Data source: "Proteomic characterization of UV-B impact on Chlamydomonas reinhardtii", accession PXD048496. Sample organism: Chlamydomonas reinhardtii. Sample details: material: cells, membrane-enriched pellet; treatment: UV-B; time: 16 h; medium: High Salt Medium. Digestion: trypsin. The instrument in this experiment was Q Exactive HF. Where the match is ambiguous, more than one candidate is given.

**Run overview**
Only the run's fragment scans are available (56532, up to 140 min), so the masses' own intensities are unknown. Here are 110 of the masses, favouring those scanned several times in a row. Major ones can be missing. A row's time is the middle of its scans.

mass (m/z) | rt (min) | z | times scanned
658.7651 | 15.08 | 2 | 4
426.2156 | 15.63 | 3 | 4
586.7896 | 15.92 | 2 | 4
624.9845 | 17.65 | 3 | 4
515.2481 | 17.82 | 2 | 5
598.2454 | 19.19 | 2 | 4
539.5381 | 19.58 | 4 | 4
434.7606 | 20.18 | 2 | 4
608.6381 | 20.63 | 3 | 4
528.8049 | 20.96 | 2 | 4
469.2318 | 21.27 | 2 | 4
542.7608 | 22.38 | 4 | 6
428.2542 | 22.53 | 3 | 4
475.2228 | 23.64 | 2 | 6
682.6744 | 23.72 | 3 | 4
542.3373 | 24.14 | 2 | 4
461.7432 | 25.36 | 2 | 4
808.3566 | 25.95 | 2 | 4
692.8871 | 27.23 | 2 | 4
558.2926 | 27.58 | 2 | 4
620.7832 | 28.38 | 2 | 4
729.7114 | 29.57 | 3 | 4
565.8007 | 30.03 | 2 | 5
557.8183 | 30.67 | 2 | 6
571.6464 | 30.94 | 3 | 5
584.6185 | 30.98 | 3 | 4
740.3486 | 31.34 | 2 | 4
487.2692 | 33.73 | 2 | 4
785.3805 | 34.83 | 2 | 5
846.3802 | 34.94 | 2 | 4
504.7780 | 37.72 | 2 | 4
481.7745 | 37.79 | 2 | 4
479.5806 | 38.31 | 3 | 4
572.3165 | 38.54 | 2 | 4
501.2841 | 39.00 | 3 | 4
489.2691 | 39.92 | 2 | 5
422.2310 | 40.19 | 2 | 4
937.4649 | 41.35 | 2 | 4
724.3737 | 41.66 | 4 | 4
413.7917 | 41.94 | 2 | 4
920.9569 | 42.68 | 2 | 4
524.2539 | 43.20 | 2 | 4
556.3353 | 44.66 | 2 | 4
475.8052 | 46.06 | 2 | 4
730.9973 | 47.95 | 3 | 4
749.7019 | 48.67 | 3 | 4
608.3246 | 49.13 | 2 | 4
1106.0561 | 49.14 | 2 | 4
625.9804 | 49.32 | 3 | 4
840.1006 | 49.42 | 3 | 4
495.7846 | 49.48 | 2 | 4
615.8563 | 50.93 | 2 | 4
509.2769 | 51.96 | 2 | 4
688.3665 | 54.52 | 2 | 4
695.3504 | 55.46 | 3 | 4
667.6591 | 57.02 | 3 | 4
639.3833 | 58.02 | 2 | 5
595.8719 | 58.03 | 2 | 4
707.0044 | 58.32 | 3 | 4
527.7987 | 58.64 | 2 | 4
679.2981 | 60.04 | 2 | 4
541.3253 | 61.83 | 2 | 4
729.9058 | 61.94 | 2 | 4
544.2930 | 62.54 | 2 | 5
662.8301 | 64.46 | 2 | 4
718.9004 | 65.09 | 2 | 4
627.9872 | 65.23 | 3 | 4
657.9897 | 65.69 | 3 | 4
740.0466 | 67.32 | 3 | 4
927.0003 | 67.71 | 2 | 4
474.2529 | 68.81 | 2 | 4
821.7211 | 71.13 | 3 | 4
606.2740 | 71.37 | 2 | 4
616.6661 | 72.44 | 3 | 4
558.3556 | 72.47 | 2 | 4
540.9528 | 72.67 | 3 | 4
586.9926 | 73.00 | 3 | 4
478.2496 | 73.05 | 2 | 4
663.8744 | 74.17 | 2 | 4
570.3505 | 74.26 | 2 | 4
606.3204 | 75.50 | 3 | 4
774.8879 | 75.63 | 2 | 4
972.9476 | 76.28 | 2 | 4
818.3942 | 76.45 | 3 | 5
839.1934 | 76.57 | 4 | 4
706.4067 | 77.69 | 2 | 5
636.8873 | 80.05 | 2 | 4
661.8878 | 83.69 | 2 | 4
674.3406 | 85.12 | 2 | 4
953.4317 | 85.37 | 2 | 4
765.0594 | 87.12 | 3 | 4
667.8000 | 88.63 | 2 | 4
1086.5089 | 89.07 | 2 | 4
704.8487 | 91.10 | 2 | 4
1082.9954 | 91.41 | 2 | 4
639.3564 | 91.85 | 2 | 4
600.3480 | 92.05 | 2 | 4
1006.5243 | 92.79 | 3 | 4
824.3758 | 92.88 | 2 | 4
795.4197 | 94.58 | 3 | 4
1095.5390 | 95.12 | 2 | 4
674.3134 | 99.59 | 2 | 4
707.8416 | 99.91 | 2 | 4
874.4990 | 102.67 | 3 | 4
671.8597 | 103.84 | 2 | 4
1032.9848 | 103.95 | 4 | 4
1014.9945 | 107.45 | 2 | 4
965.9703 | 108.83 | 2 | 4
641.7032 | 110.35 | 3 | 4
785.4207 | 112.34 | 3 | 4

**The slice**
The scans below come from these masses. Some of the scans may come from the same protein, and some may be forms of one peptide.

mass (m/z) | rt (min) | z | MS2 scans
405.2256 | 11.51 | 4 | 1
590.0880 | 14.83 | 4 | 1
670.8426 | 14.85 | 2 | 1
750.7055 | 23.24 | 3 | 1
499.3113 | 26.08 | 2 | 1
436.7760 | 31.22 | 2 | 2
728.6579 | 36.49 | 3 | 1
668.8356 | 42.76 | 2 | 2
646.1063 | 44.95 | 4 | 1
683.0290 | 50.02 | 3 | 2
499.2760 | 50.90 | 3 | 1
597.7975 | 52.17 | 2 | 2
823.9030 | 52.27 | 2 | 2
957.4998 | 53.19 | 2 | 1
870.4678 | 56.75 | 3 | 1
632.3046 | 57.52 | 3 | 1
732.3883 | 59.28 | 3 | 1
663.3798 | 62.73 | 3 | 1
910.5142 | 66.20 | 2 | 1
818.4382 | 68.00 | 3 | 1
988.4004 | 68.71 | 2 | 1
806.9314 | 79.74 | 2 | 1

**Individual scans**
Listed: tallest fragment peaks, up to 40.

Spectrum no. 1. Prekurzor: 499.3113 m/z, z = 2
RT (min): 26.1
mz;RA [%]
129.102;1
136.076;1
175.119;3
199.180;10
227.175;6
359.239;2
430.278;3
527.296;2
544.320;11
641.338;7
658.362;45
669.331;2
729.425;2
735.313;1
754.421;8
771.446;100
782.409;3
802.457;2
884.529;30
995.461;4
Candidate: ILLNNAALR, probability 0.99
From: Elongation factor 3 (CHLRE_04g222700v5, A8ISZ1)
Explained peaks: 175.119 = y1, 359.239 = y3, 430.278 = y4, 544.320 = y5, 658.362 = y6, 771.446 = y7, 884.529 = y8, 227.175 = b2, 527.296 = y5-NH3, 641.338 = y6-NH3, 754.421 = y7-NH3, 199.180 = a2

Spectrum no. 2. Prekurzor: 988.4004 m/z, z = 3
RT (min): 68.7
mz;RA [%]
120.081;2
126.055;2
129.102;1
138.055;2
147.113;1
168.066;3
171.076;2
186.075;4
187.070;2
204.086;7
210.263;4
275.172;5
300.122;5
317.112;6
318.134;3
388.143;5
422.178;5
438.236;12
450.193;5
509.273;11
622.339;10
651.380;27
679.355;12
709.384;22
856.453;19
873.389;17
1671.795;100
Candidate: STEYFDDEEGEELC(cam)NC(cam)EFSLAYGAK, probability 0.90
From: Elongation factor 3 (CHLRE_04g222700v5, A8ISZ1)
Explained peaks: 147.113 = y1, 275.172 = y3, 438.236 = y4, 509.273 = y5, 709.384 = y7, 856.453 = y8, 318.134 = b3, 129.102 = y1-H2O, 171.076 = b2-H2O, 300.122 = b3-H2O, 120.081 = Imm-F

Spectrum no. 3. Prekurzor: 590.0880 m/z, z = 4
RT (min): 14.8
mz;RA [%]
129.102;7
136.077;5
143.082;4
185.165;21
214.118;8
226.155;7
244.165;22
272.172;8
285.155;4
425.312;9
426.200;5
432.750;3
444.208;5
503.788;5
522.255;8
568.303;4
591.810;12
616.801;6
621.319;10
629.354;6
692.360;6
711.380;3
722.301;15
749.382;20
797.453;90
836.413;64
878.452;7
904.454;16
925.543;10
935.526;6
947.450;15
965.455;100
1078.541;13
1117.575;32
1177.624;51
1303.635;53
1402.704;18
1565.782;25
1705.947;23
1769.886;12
Candidate: AAAAAAPKPVASAAAAAAKPAAPSGGIK, probability 0.90
From: Elongation factor EF-3 (CHLRE_14g615950v5, A0A2K3CXL2)
Explained peaks: 629.354 = y7, 797.453 = y9, 925.543 = y10, 1705.947 = y20, 143.082 = b2, 214.118 = b3, 285.155 = b4, 503.788 = b12^2, 129.102 = y1-H2O, 711.380 = y17-NH3^2
Likely also present: VIESGAVYDPK, 2+, precursor 589.31. Ions: 244.165 = y2, 522.255 = y4, 621.319 = y5, 692.360 = y6, 749.382 = y7, 836.413 = y8, 965.455 = y9, 1078.541 = y10

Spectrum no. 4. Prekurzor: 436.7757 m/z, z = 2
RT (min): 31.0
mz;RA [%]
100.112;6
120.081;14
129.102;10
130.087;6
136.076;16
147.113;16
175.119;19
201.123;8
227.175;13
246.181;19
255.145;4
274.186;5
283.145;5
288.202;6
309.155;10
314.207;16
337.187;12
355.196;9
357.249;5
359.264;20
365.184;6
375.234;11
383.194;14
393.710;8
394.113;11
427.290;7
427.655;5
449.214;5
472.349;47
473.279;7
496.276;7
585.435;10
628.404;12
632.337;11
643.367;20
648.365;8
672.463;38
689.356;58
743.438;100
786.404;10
Candidate: EASLLLVK, probability 0.99
From: Elongation factor 3 (CHLRE_04g222700v5, A8ISZ1)
Explained peaks: 147.113 = y1, 246.181 = y2, 359.264 = y3, 472.349 = y4, 585.435 = y5, 672.463 = y6, 129.102 = y1-H2O, 130.087 = y1-NH3, 383.194 = b4-H2O, 496.276 = b5-H2O, 314.207 = int(SLL), 427.290 = int(SLLL)

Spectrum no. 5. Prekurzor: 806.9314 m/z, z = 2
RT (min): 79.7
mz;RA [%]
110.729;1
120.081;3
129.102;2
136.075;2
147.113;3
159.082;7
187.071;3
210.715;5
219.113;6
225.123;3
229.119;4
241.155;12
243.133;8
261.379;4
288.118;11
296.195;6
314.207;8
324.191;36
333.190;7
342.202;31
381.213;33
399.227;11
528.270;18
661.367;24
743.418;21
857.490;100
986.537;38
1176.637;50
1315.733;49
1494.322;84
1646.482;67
Candidate: (fo)-VLTGEVEPVAGTVWK, probability 0.90
From: Elongation factor 3 (CHLRE_04g222700v5, A8ISZ1)
Explained peaks: 147.113 = y1, 333.190 = y2, 661.367 = y6, 857.490 = y8, 986.537 = y9, 241.155 = b2, 342.202 = b3, 399.227 = b4, 528.270 = b5, 129.102 = y1-H2O, 743.418 = y7-NH3, 324.191 = b3-H2O, 381.213 = b4-H2O, 314.207 = a3, 187.071 = int(GE), 229.119 = int(EV), 288.118 = int(TGE)

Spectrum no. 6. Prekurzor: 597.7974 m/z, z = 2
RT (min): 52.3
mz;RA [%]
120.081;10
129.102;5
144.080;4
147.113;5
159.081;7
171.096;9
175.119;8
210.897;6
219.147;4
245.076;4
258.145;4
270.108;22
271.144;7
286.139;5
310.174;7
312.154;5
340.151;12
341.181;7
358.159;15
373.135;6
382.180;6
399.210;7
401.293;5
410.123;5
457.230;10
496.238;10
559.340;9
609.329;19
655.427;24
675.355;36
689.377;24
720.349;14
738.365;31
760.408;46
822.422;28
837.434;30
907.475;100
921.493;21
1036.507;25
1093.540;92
Candidate: (fo)-DTLVELGYEK, probability 0.85
From: Elongation factor 3 (CHLRE_04g222700v5, A8ISZ1)
Explained peaks: 147.113 = y1, 496.238 = y4, 609.329 = y5, 738.365 = y6, 837.434 = y7, 245.076 = b2, 358.159 = b3, 457.230 = b4, 129.102 = y1-H2O, 258.145 = y2-H2O, 720.349 = y6-H2O, 340.151 = b3-H2O

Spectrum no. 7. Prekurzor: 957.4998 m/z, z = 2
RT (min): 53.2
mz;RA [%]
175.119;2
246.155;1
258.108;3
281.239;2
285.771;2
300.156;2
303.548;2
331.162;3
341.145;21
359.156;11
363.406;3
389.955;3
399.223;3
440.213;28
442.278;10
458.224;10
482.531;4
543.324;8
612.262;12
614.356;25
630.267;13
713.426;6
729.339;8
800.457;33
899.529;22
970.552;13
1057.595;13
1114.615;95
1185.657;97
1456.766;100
Candidate: (fo)-TAGTVGDVAGSAVSVATPVAR, probability 0.80
From: Rhodanese domain-containing protein (CHLRE_12g497300v5, A8JGM1), if the peptide is right
Explained peaks: 175.119 = y1, 246.155 = y2, 442.278 = y4, 543.324 = y5, 614.356 = y6, 713.426 = y7, 800.457 = y8, 899.529 = y9, 970.552 = y10, 1057.595 = y11, 1114.615 = y12, 1185.657 = y13, 1456.766 = y16, 258.108 = b3, 359.156 = b4, 458.224 = b5, 630.267 = b7, 729.339 = b8, 341.145 = b4-H2O, 440.213 = b5-H2O, 612.262 = b7-H2O, 331.162 = a4

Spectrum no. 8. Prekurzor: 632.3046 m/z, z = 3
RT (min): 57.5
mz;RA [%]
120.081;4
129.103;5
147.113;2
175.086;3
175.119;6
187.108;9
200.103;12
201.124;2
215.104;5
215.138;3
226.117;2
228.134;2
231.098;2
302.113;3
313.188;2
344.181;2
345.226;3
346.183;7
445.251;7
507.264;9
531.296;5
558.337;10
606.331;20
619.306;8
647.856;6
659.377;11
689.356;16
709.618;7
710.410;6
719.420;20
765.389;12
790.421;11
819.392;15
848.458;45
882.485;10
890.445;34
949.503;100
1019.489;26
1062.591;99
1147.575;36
Candidate: DVATETMKEAC(cam)TLVGNR, probability 0.99
From: Elongation factor 3 (CHLRE_04g222700v5, A8ISZ1)
Explained peaks: 175.119 = y1, 346.183 = y3, 445.251 = y4, 558.337 = y5, 659.377 = y6, 890.445 = y8, 1019.489 = y9, 1147.575 = y10, 215.104 = b2, 187.108 = a2
Likely also present: AQLTELVNFAR, 2+, precursor 631.35. Ions: 200.103 = b2, 313.188 = b3, 507.264 = y4, 606.331 = y5, 719.420 = y6, 848.458 = y7, 949.503 = y8, 1062.591 = y9

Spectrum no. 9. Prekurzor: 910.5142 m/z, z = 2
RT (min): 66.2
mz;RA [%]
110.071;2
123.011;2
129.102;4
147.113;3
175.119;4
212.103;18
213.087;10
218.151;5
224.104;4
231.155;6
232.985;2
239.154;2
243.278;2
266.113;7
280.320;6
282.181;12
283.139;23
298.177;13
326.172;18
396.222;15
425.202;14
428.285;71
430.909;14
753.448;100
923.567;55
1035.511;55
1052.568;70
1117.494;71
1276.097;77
Candidate: NPALSTALEVAPEVPLAK, probability 0.90
From: Carbonic anhydrase (CAH3, Q39588)
Explained peaks: 147.113 = y1, 218.151 = y2, 428.285 = y4, 753.448 = y7, 212.103 = b2, 283.139 = b3, 396.222 = b4, 129.102 = y1-H2O, 266.113 = b3-NH3, 282.181 = int(PAL), 326.172 = int(PEV)

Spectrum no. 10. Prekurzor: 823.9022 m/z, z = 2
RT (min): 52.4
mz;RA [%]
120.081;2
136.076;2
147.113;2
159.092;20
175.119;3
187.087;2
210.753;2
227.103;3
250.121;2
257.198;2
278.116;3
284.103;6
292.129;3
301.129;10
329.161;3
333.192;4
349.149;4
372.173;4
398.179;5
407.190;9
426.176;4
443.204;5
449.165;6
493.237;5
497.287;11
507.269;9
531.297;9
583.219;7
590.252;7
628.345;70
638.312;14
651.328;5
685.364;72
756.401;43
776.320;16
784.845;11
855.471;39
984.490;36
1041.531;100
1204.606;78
Candidate: AAWNYGEVAGPPTWK, probability 0.99
From: Carbonic anhydrase (CAH3, Q39588)
Explained peaks: 147.113 = y1, 333.192 = y2, 531.297 = y4, 628.345 = y5, 685.364 = y6, 756.401 = y7, 855.471 = y8, 1041.531 = y10, 1204.606 = y11, 329.161 = b3, 443.204 = b4, 426.176 = b4-NH3, 250.121 = int(NY-CO), 278.116 = int(NY), 301.129 = int(WN), 136.076 = Imm-Y, 159.092 = Imm-W

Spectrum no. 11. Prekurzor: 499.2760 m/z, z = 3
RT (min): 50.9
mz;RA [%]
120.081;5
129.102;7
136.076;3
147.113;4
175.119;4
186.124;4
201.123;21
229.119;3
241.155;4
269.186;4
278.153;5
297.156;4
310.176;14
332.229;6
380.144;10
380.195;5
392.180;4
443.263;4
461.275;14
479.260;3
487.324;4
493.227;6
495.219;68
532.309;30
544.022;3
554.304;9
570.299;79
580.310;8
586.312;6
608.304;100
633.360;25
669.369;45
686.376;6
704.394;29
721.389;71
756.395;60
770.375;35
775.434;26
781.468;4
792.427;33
Candidate: (fo)-TLHDLLAATAEGKK, probability 0.85
From: Elongation factor 3 (CHLRE_04g222700v5, A8ISZ1)
Explained peaks: 147.113 = y1, 332.229 = y3, 461.275 = y4, 532.309 = y5, 633.360 = y6, 704.394 = y7, 775.434 = y8, 380.195 = b3, 495.219 = b4, 608.304 = b5, 721.389 = b6, 792.427 = b7, 129.102 = y1-H2O, 443.263 = y4-H2O, 686.376 = y7-H2O, 580.310 = a5, 186.124 = int(GK), 201.123 = int(DL-CO), 229.119 = int(DL), 479.260 = int(LHDL)

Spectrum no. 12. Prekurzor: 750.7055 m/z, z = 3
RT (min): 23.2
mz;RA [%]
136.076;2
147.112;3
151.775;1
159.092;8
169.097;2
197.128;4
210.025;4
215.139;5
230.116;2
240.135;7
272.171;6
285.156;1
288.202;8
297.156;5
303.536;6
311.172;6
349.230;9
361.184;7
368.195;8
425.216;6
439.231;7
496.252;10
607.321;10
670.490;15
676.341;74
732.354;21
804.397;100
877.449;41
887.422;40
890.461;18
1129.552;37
Candidate: AGAPAGAPAAAAPAASGWGAGGASAASR, probability 0.90
From: Elongation factor EF-3 (CHLRE_14g615950v5, A0A2K3CXL2)
Explained peaks: 676.341 = y8, 804.397 = y10, 297.156 = b4, 368.195 = b5, 425.216 = b6, 496.252 = b7, 877.449 = b12, 169.097 = int(AP), 230.116 = int(AAS), 240.135 = int(APA), 285.156 = int(AAAA), 311.172 = int(APAA), 159.092 = Imm-W

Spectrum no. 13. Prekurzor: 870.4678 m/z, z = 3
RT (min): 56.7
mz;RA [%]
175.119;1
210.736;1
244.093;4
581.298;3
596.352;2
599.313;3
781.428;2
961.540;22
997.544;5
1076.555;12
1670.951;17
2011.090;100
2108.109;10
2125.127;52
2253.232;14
Candidate: (fo)-SQLKNPQDIEAQTTALQIASLRR, probability 0.40
From: Rhodanese domain-containing protein (CHLRE_12g497300v5, A8JGM1), if the peptide is right
Explained peaks: 175.119 = y1, 1670.951 = y15, 2011.090 = y18, 2125.127 = y19, 2253.232 = y20, 244.093 = b2, 599.313 = b5, 997.544 = y18-NH3^2, 2108.109 = y19-NH3, 581.298 = b5-H2O

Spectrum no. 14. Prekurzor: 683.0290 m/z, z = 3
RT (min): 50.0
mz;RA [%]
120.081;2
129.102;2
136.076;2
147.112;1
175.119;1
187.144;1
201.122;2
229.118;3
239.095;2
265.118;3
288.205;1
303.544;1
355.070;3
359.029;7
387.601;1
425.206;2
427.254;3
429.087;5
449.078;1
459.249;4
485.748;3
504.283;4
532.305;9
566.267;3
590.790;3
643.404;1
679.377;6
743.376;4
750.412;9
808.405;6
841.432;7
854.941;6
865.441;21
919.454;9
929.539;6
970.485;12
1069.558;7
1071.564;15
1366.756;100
Candidate: VEIKQQDEVIDAFGNTIK, probability 0.99
From: Elongation factor 3 (CHLRE_04g222700v5, A8ISZ1)
Explained peaks: 147.112 = y1, 532.305 = y5, 679.377 = y6, 750.412 = y7, 865.441 = y8, 229.118 = b2, 841.432 = b7, 970.485 = b8, 485.748 = b8^2, 1069.558 = b9, 129.102 = y1-H2O, 201.122 = a2, 120.081 = Imm-F

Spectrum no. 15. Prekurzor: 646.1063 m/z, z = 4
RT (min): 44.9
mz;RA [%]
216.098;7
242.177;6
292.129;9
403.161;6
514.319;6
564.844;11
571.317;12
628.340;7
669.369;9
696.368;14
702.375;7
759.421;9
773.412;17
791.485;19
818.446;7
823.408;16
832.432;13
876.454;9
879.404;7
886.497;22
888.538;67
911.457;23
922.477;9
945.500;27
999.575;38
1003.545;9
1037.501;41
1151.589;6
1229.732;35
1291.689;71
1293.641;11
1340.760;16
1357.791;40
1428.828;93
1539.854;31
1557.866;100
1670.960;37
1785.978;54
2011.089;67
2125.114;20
Candidate: SQLKNPQDIEAQTTALQIASLRR, probability 0.99
From: Rhodanese domain-containing protein (CHLRE_12g497300v5, A8JGM1)
Explained peaks: 514.319 = y9^2, 564.844 = y10^2, 1229.732 = y11, 1357.791 = y12, 1428.828 = y13, 1557.866 = y14, 1670.960 = y15, 1785.978 = y16, 2011.089 = y18, 2125.114 = y19, 216.098 = b2, 571.317 = b5, 911.457 = b8, 1340.760 = y12-NH3, 1539.854 = y14-H2O

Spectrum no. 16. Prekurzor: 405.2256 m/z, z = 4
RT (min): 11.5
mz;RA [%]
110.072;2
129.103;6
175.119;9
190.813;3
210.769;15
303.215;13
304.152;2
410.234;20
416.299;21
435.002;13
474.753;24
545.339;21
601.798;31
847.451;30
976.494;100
Candidate: DRGPRPPAEPEIKR, probability 0.90
From: 2-oxoglutarate dehydrogenase, mitochondrial (CHLRE_12g537200v5, A0A2K3D581)
Explained peaks: 175.119 = y1, 303.215 = y2, 416.299 = y3, 545.339 = y4, 847.451 = b8, 976.494 = b9, 601.798 = b11^2

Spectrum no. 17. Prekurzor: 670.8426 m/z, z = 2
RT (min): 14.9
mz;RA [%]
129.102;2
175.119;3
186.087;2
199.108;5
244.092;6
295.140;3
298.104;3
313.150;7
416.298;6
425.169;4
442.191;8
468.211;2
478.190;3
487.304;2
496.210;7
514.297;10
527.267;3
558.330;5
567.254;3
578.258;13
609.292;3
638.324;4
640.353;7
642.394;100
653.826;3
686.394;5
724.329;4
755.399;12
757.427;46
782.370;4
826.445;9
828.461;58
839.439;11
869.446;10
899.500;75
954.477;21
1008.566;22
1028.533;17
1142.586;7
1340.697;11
Candidate: (fo)-VANEAADPELRK, probability 0.80
From: Elongation factor 3 (CHLRE_04g222700v5, A8ISZ1), if the peptide is right
Explained peaks: 416.298 = y3, 642.394 = y5, 757.427 = y6, 828.461 = y7, 899.500 = y8, 1028.533 = y9, 1142.586 = y10, 199.108 = b2, 313.150 = b3, 442.191 = b4, 129.102 = y1-H2O, 295.140 = b3-H2O, 425.169 = b4-NH3, 496.210 = b5-NH3, 186.087 = int(AN), 244.092 = int(NE)

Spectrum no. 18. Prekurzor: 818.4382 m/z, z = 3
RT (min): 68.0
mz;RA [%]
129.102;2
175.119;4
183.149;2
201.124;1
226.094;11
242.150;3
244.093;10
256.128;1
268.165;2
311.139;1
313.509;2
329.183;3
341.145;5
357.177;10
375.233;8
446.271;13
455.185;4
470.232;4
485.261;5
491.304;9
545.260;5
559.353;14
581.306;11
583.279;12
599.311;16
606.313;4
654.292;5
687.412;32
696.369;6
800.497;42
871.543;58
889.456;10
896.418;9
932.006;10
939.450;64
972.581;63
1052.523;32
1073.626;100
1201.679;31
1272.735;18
Candidate: (fo)-SQLKNPQDIEAQTTALQIASLR, probability 0.85
From: Rhodanese domain-containing protein (CHLRE_12g497300v5, A8JGM1)
Explained peaks: 175.119 = y1, 375.233 = y3, 446.271 = y4, 559.353 = y5, 687.412 = y6, 800.497 = y7, 871.543 = y8, 972.581 = y9, 1073.626 = y10, 1201.679 = y11, 1272.735 = y12, 244.093 = b2, 357.177 = b3, 599.311 = b5, 696.369 = b6, 939.450 = b8, 470.232 = b8^2, 1052.523 = b9, 581.306 = b5-H2O, 329.183 = a3, 201.124 = int(SL), 242.150 = int(QL), 341.145 = int(PQD), 455.185 = int(NPQD)

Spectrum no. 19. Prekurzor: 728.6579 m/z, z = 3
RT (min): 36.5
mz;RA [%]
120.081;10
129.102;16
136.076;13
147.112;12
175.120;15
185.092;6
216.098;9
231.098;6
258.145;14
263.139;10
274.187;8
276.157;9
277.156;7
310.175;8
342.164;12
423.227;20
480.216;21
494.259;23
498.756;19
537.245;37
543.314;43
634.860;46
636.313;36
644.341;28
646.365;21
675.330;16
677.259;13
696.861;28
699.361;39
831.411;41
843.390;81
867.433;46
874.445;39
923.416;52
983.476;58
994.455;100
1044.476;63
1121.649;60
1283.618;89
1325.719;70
Candidate: NLDHGVTGEAM(ox)AESFDAFEK, probability 0.99
From: 2-oxoglutarate dehydrogenase, mitochondrial (CHLRE_12g537200v5, A0A2K3D581)
Explained peaks: 147.112 = y1, 276.157 = y2, 423.227 = y3, 494.259 = y4, 843.390 = y7, 480.216 = b4, 537.245 = b5, 636.313 = b6, 923.416 = b9, 994.455 = b10, 129.102 = y1-H2O, 258.145 = y2-H2O, 120.081 = Imm-F

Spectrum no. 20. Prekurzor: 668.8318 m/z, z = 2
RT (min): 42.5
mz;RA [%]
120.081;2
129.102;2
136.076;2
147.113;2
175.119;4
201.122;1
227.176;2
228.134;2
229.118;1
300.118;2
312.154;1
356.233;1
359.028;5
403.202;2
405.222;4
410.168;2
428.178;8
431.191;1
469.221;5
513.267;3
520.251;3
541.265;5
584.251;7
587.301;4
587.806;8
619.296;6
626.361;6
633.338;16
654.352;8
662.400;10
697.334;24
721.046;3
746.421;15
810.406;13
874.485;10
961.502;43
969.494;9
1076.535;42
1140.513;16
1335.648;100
Candidate: VPDSQILDFM(ox)R, probability 0.99
From: Carbonic anhydrase (CAH3, Q39588)
Explained peaks: 175.119 = y1, 469.221 = y3, 584.251 = y4, 697.334 = y5, 810.406 = y6, 513.267 = y8^2, 1140.513 = y9, 619.296 = y10^2, 312.154 = b3, 405.222 = y3-CH4SO, 520.251 = y4-CH4SO, 633.338 = y5-CH4SO, 746.421 = y6-CH4SO, 961.502 = y8-CH4SO, 1076.535 = y9-CH4SO, 587.301 = y10-CH4SO^2, 300.118 = int(PDS), 428.178 = int(PDSQ), 120.081 = Imm-F

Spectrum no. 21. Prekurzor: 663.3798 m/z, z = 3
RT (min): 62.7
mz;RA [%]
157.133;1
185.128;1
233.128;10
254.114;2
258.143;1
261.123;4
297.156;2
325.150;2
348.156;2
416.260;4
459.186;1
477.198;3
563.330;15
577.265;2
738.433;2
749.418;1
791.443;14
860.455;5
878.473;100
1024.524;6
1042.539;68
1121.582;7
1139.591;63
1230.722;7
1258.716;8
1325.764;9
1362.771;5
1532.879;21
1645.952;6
Candidate: EAAALGLFTRPLTTASIQK, probability 0.60
From: Elongation factor 3 (CHLRE_04g222700v5, A8ISZ1), if the peptide is right
Explained peaks: 1362.771 = y12, 738.433 = y13^2, 1532.879 = y14, 1645.952 = y15, 258.143 = y2-NH3, 254.114 = b3-H2O, 325.150 = b4-H2O
Likely also present: LAPYSEVFGLAR, 2+, precursor 661.86. Ions: 185.128 = b2, 416.260 = y4, 563.330 = y5, 791.443 = y7, 878.473 = y8

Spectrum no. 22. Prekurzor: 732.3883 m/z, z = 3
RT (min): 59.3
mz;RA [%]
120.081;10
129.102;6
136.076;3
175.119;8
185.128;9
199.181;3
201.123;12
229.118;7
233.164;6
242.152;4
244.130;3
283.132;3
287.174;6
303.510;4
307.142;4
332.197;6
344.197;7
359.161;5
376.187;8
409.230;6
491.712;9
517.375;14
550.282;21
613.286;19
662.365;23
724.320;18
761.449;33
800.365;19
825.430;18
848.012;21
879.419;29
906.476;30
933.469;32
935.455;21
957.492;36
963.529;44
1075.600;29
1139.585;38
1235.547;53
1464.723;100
Candidate: TVIDTAADLGVQSVVIGM(ox)PHR, probability 0.90
From: 2-oxoglutarate dehydrogenase, mitochondrial (CHLRE_12g537200v5, A0A2K3D581)
Explained peaks: 175.119 = y1, 409.230 = y3, 613.286 = y5, 307.142 = y5^2, 825.430 = y7, 1139.585 = y10, 201.123 = b2, 957.492 = b10, 1075.600 = y10-CH4SO

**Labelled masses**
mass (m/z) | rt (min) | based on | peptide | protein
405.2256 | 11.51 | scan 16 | DRGPRPPAEPEIKR | 2-oxoglutarate dehydrogenase, mitochondrial (A0A2K3D581)
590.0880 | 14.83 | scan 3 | AAAAAAPKPVASAAAAAAKPAAPSGGIK | Elongation factor EF-3 (A0A2K3CXL2)
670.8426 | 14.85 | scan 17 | (fo)-VANEAADPELRK (uncertain) | Elongation factor 3 (A8ISZ1), if the peptide is right
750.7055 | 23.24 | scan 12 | AGAPAGAPAAAAPAASGWGAGGASAASR | Elongation factor EF-3 (A0A2K3CXL2)
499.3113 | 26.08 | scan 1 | ILLNNAALR | Elongation factor 3 (A8ISZ1)
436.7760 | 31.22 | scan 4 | EASLLLVK | Elongation factor 3 (A8ISZ1)
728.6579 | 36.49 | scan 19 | NLDHGVTGEAM(ox)AESFDAFEK | 2-oxoglutarate dehydrogenase, mitochondrial (A0A2K3D581)
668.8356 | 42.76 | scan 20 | VPDSQILDFM(ox)R | CAH3
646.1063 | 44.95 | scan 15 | SQLKNPQDIEAQTTALQIASLRR | Rhodanese domain-containing protein (A8JGM1)
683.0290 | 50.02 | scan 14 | VEIKQQDEVIDAFGNTIK | Elongation factor 3 (A8ISZ1)
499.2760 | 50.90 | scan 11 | (fo)-TLHDLLAATAEGKK | Elongation factor 3 (A8ISZ1)
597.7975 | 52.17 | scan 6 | (fo)-DTLVELGYEK | Elongation factor 3 (A8ISZ1)
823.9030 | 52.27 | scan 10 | AAWNYGEVAGPPTWK | CAH3
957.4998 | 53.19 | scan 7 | (fo)-TAGTVGDVAGSAVSVATPVAR (uncertain) | Rhodanese domain-containing protein (A8JGM1), if the peptide is right
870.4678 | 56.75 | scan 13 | (fo)-SQLKNPQDIEAQTTALQIASLRR (only a guess) | Rhodanese domain-containing protein (A8JGM1), if the peptide is right
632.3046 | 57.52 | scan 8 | DVATETMKEAC(cam)TLVGNR | Elongation factor 3 (A8ISZ1)
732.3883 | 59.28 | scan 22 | TVIDTAADLGVQSVVIGM(ox)PHR | 2-oxoglutarate dehydrogenase, mitochondrial (A0A2K3D581)
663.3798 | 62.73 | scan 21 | EAAALGLFTRPLTTASIQK (uncertain) | Elongation factor 3 (A8ISZ1), if the peptide is right
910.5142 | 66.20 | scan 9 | NPALSTALEVAPEVPLAK | CAH3
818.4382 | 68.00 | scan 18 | (fo)-SQLKNPQDIEAQTTALQIASLR | Rhodanese domain-containing protein (A8JGM1)
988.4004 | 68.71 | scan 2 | STEYFDDEEGEELC(cam)NC(cam)EFSLAYGAK | Elongation factor 3 (A8ISZ1)
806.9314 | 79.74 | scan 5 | (fo)-VLTGEVEPVAGTVWK | Elongation factor 3 (A8ISZ1)

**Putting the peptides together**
- Scans 1, 2, 4, 5, 6, 8, 11 and 14: 8 peptides of Elongation factor 3 (CHLRE_04g222700v5, A8ISZ1). These scans cover residues 159-166, 200-216, 352-365, 433-466, 734-748, 854-863 and 998-1015 of its 1053 residues. Scans 17 and 21 may belong here too.
- Scans 3 and 12: 2 peptides of Elongation factor EF-3 (CHLRE_14g615950v5, A0A2K3CXL2). These scans cover residues 42-69 and 73-100 of its 1073 residues.
- Scans 9, 10 and 20: 3 peptides of Carbonic anhydrase (CAH3, Q39588). These scans cover residues 73-87, 205-222 and 273-283 of its 310 residues.
- Scans 15 and 18: 2 peptides of Rhodanese domain-containing protein (CHLRE_12g497300v5, A8JGM1). These scans cover residues 273-295 of its 378 residues. Scans 7 and 13 may belong here too.
- Scans 16, 19 and 22: 3 peptides of 2-oxoglutarate dehydrogenase, mitochondrial (CHLRE_12g537200v5, A0A2K3D581). These scans cover residues 87-106, 286-306 and 902-915 of its 1042 residues.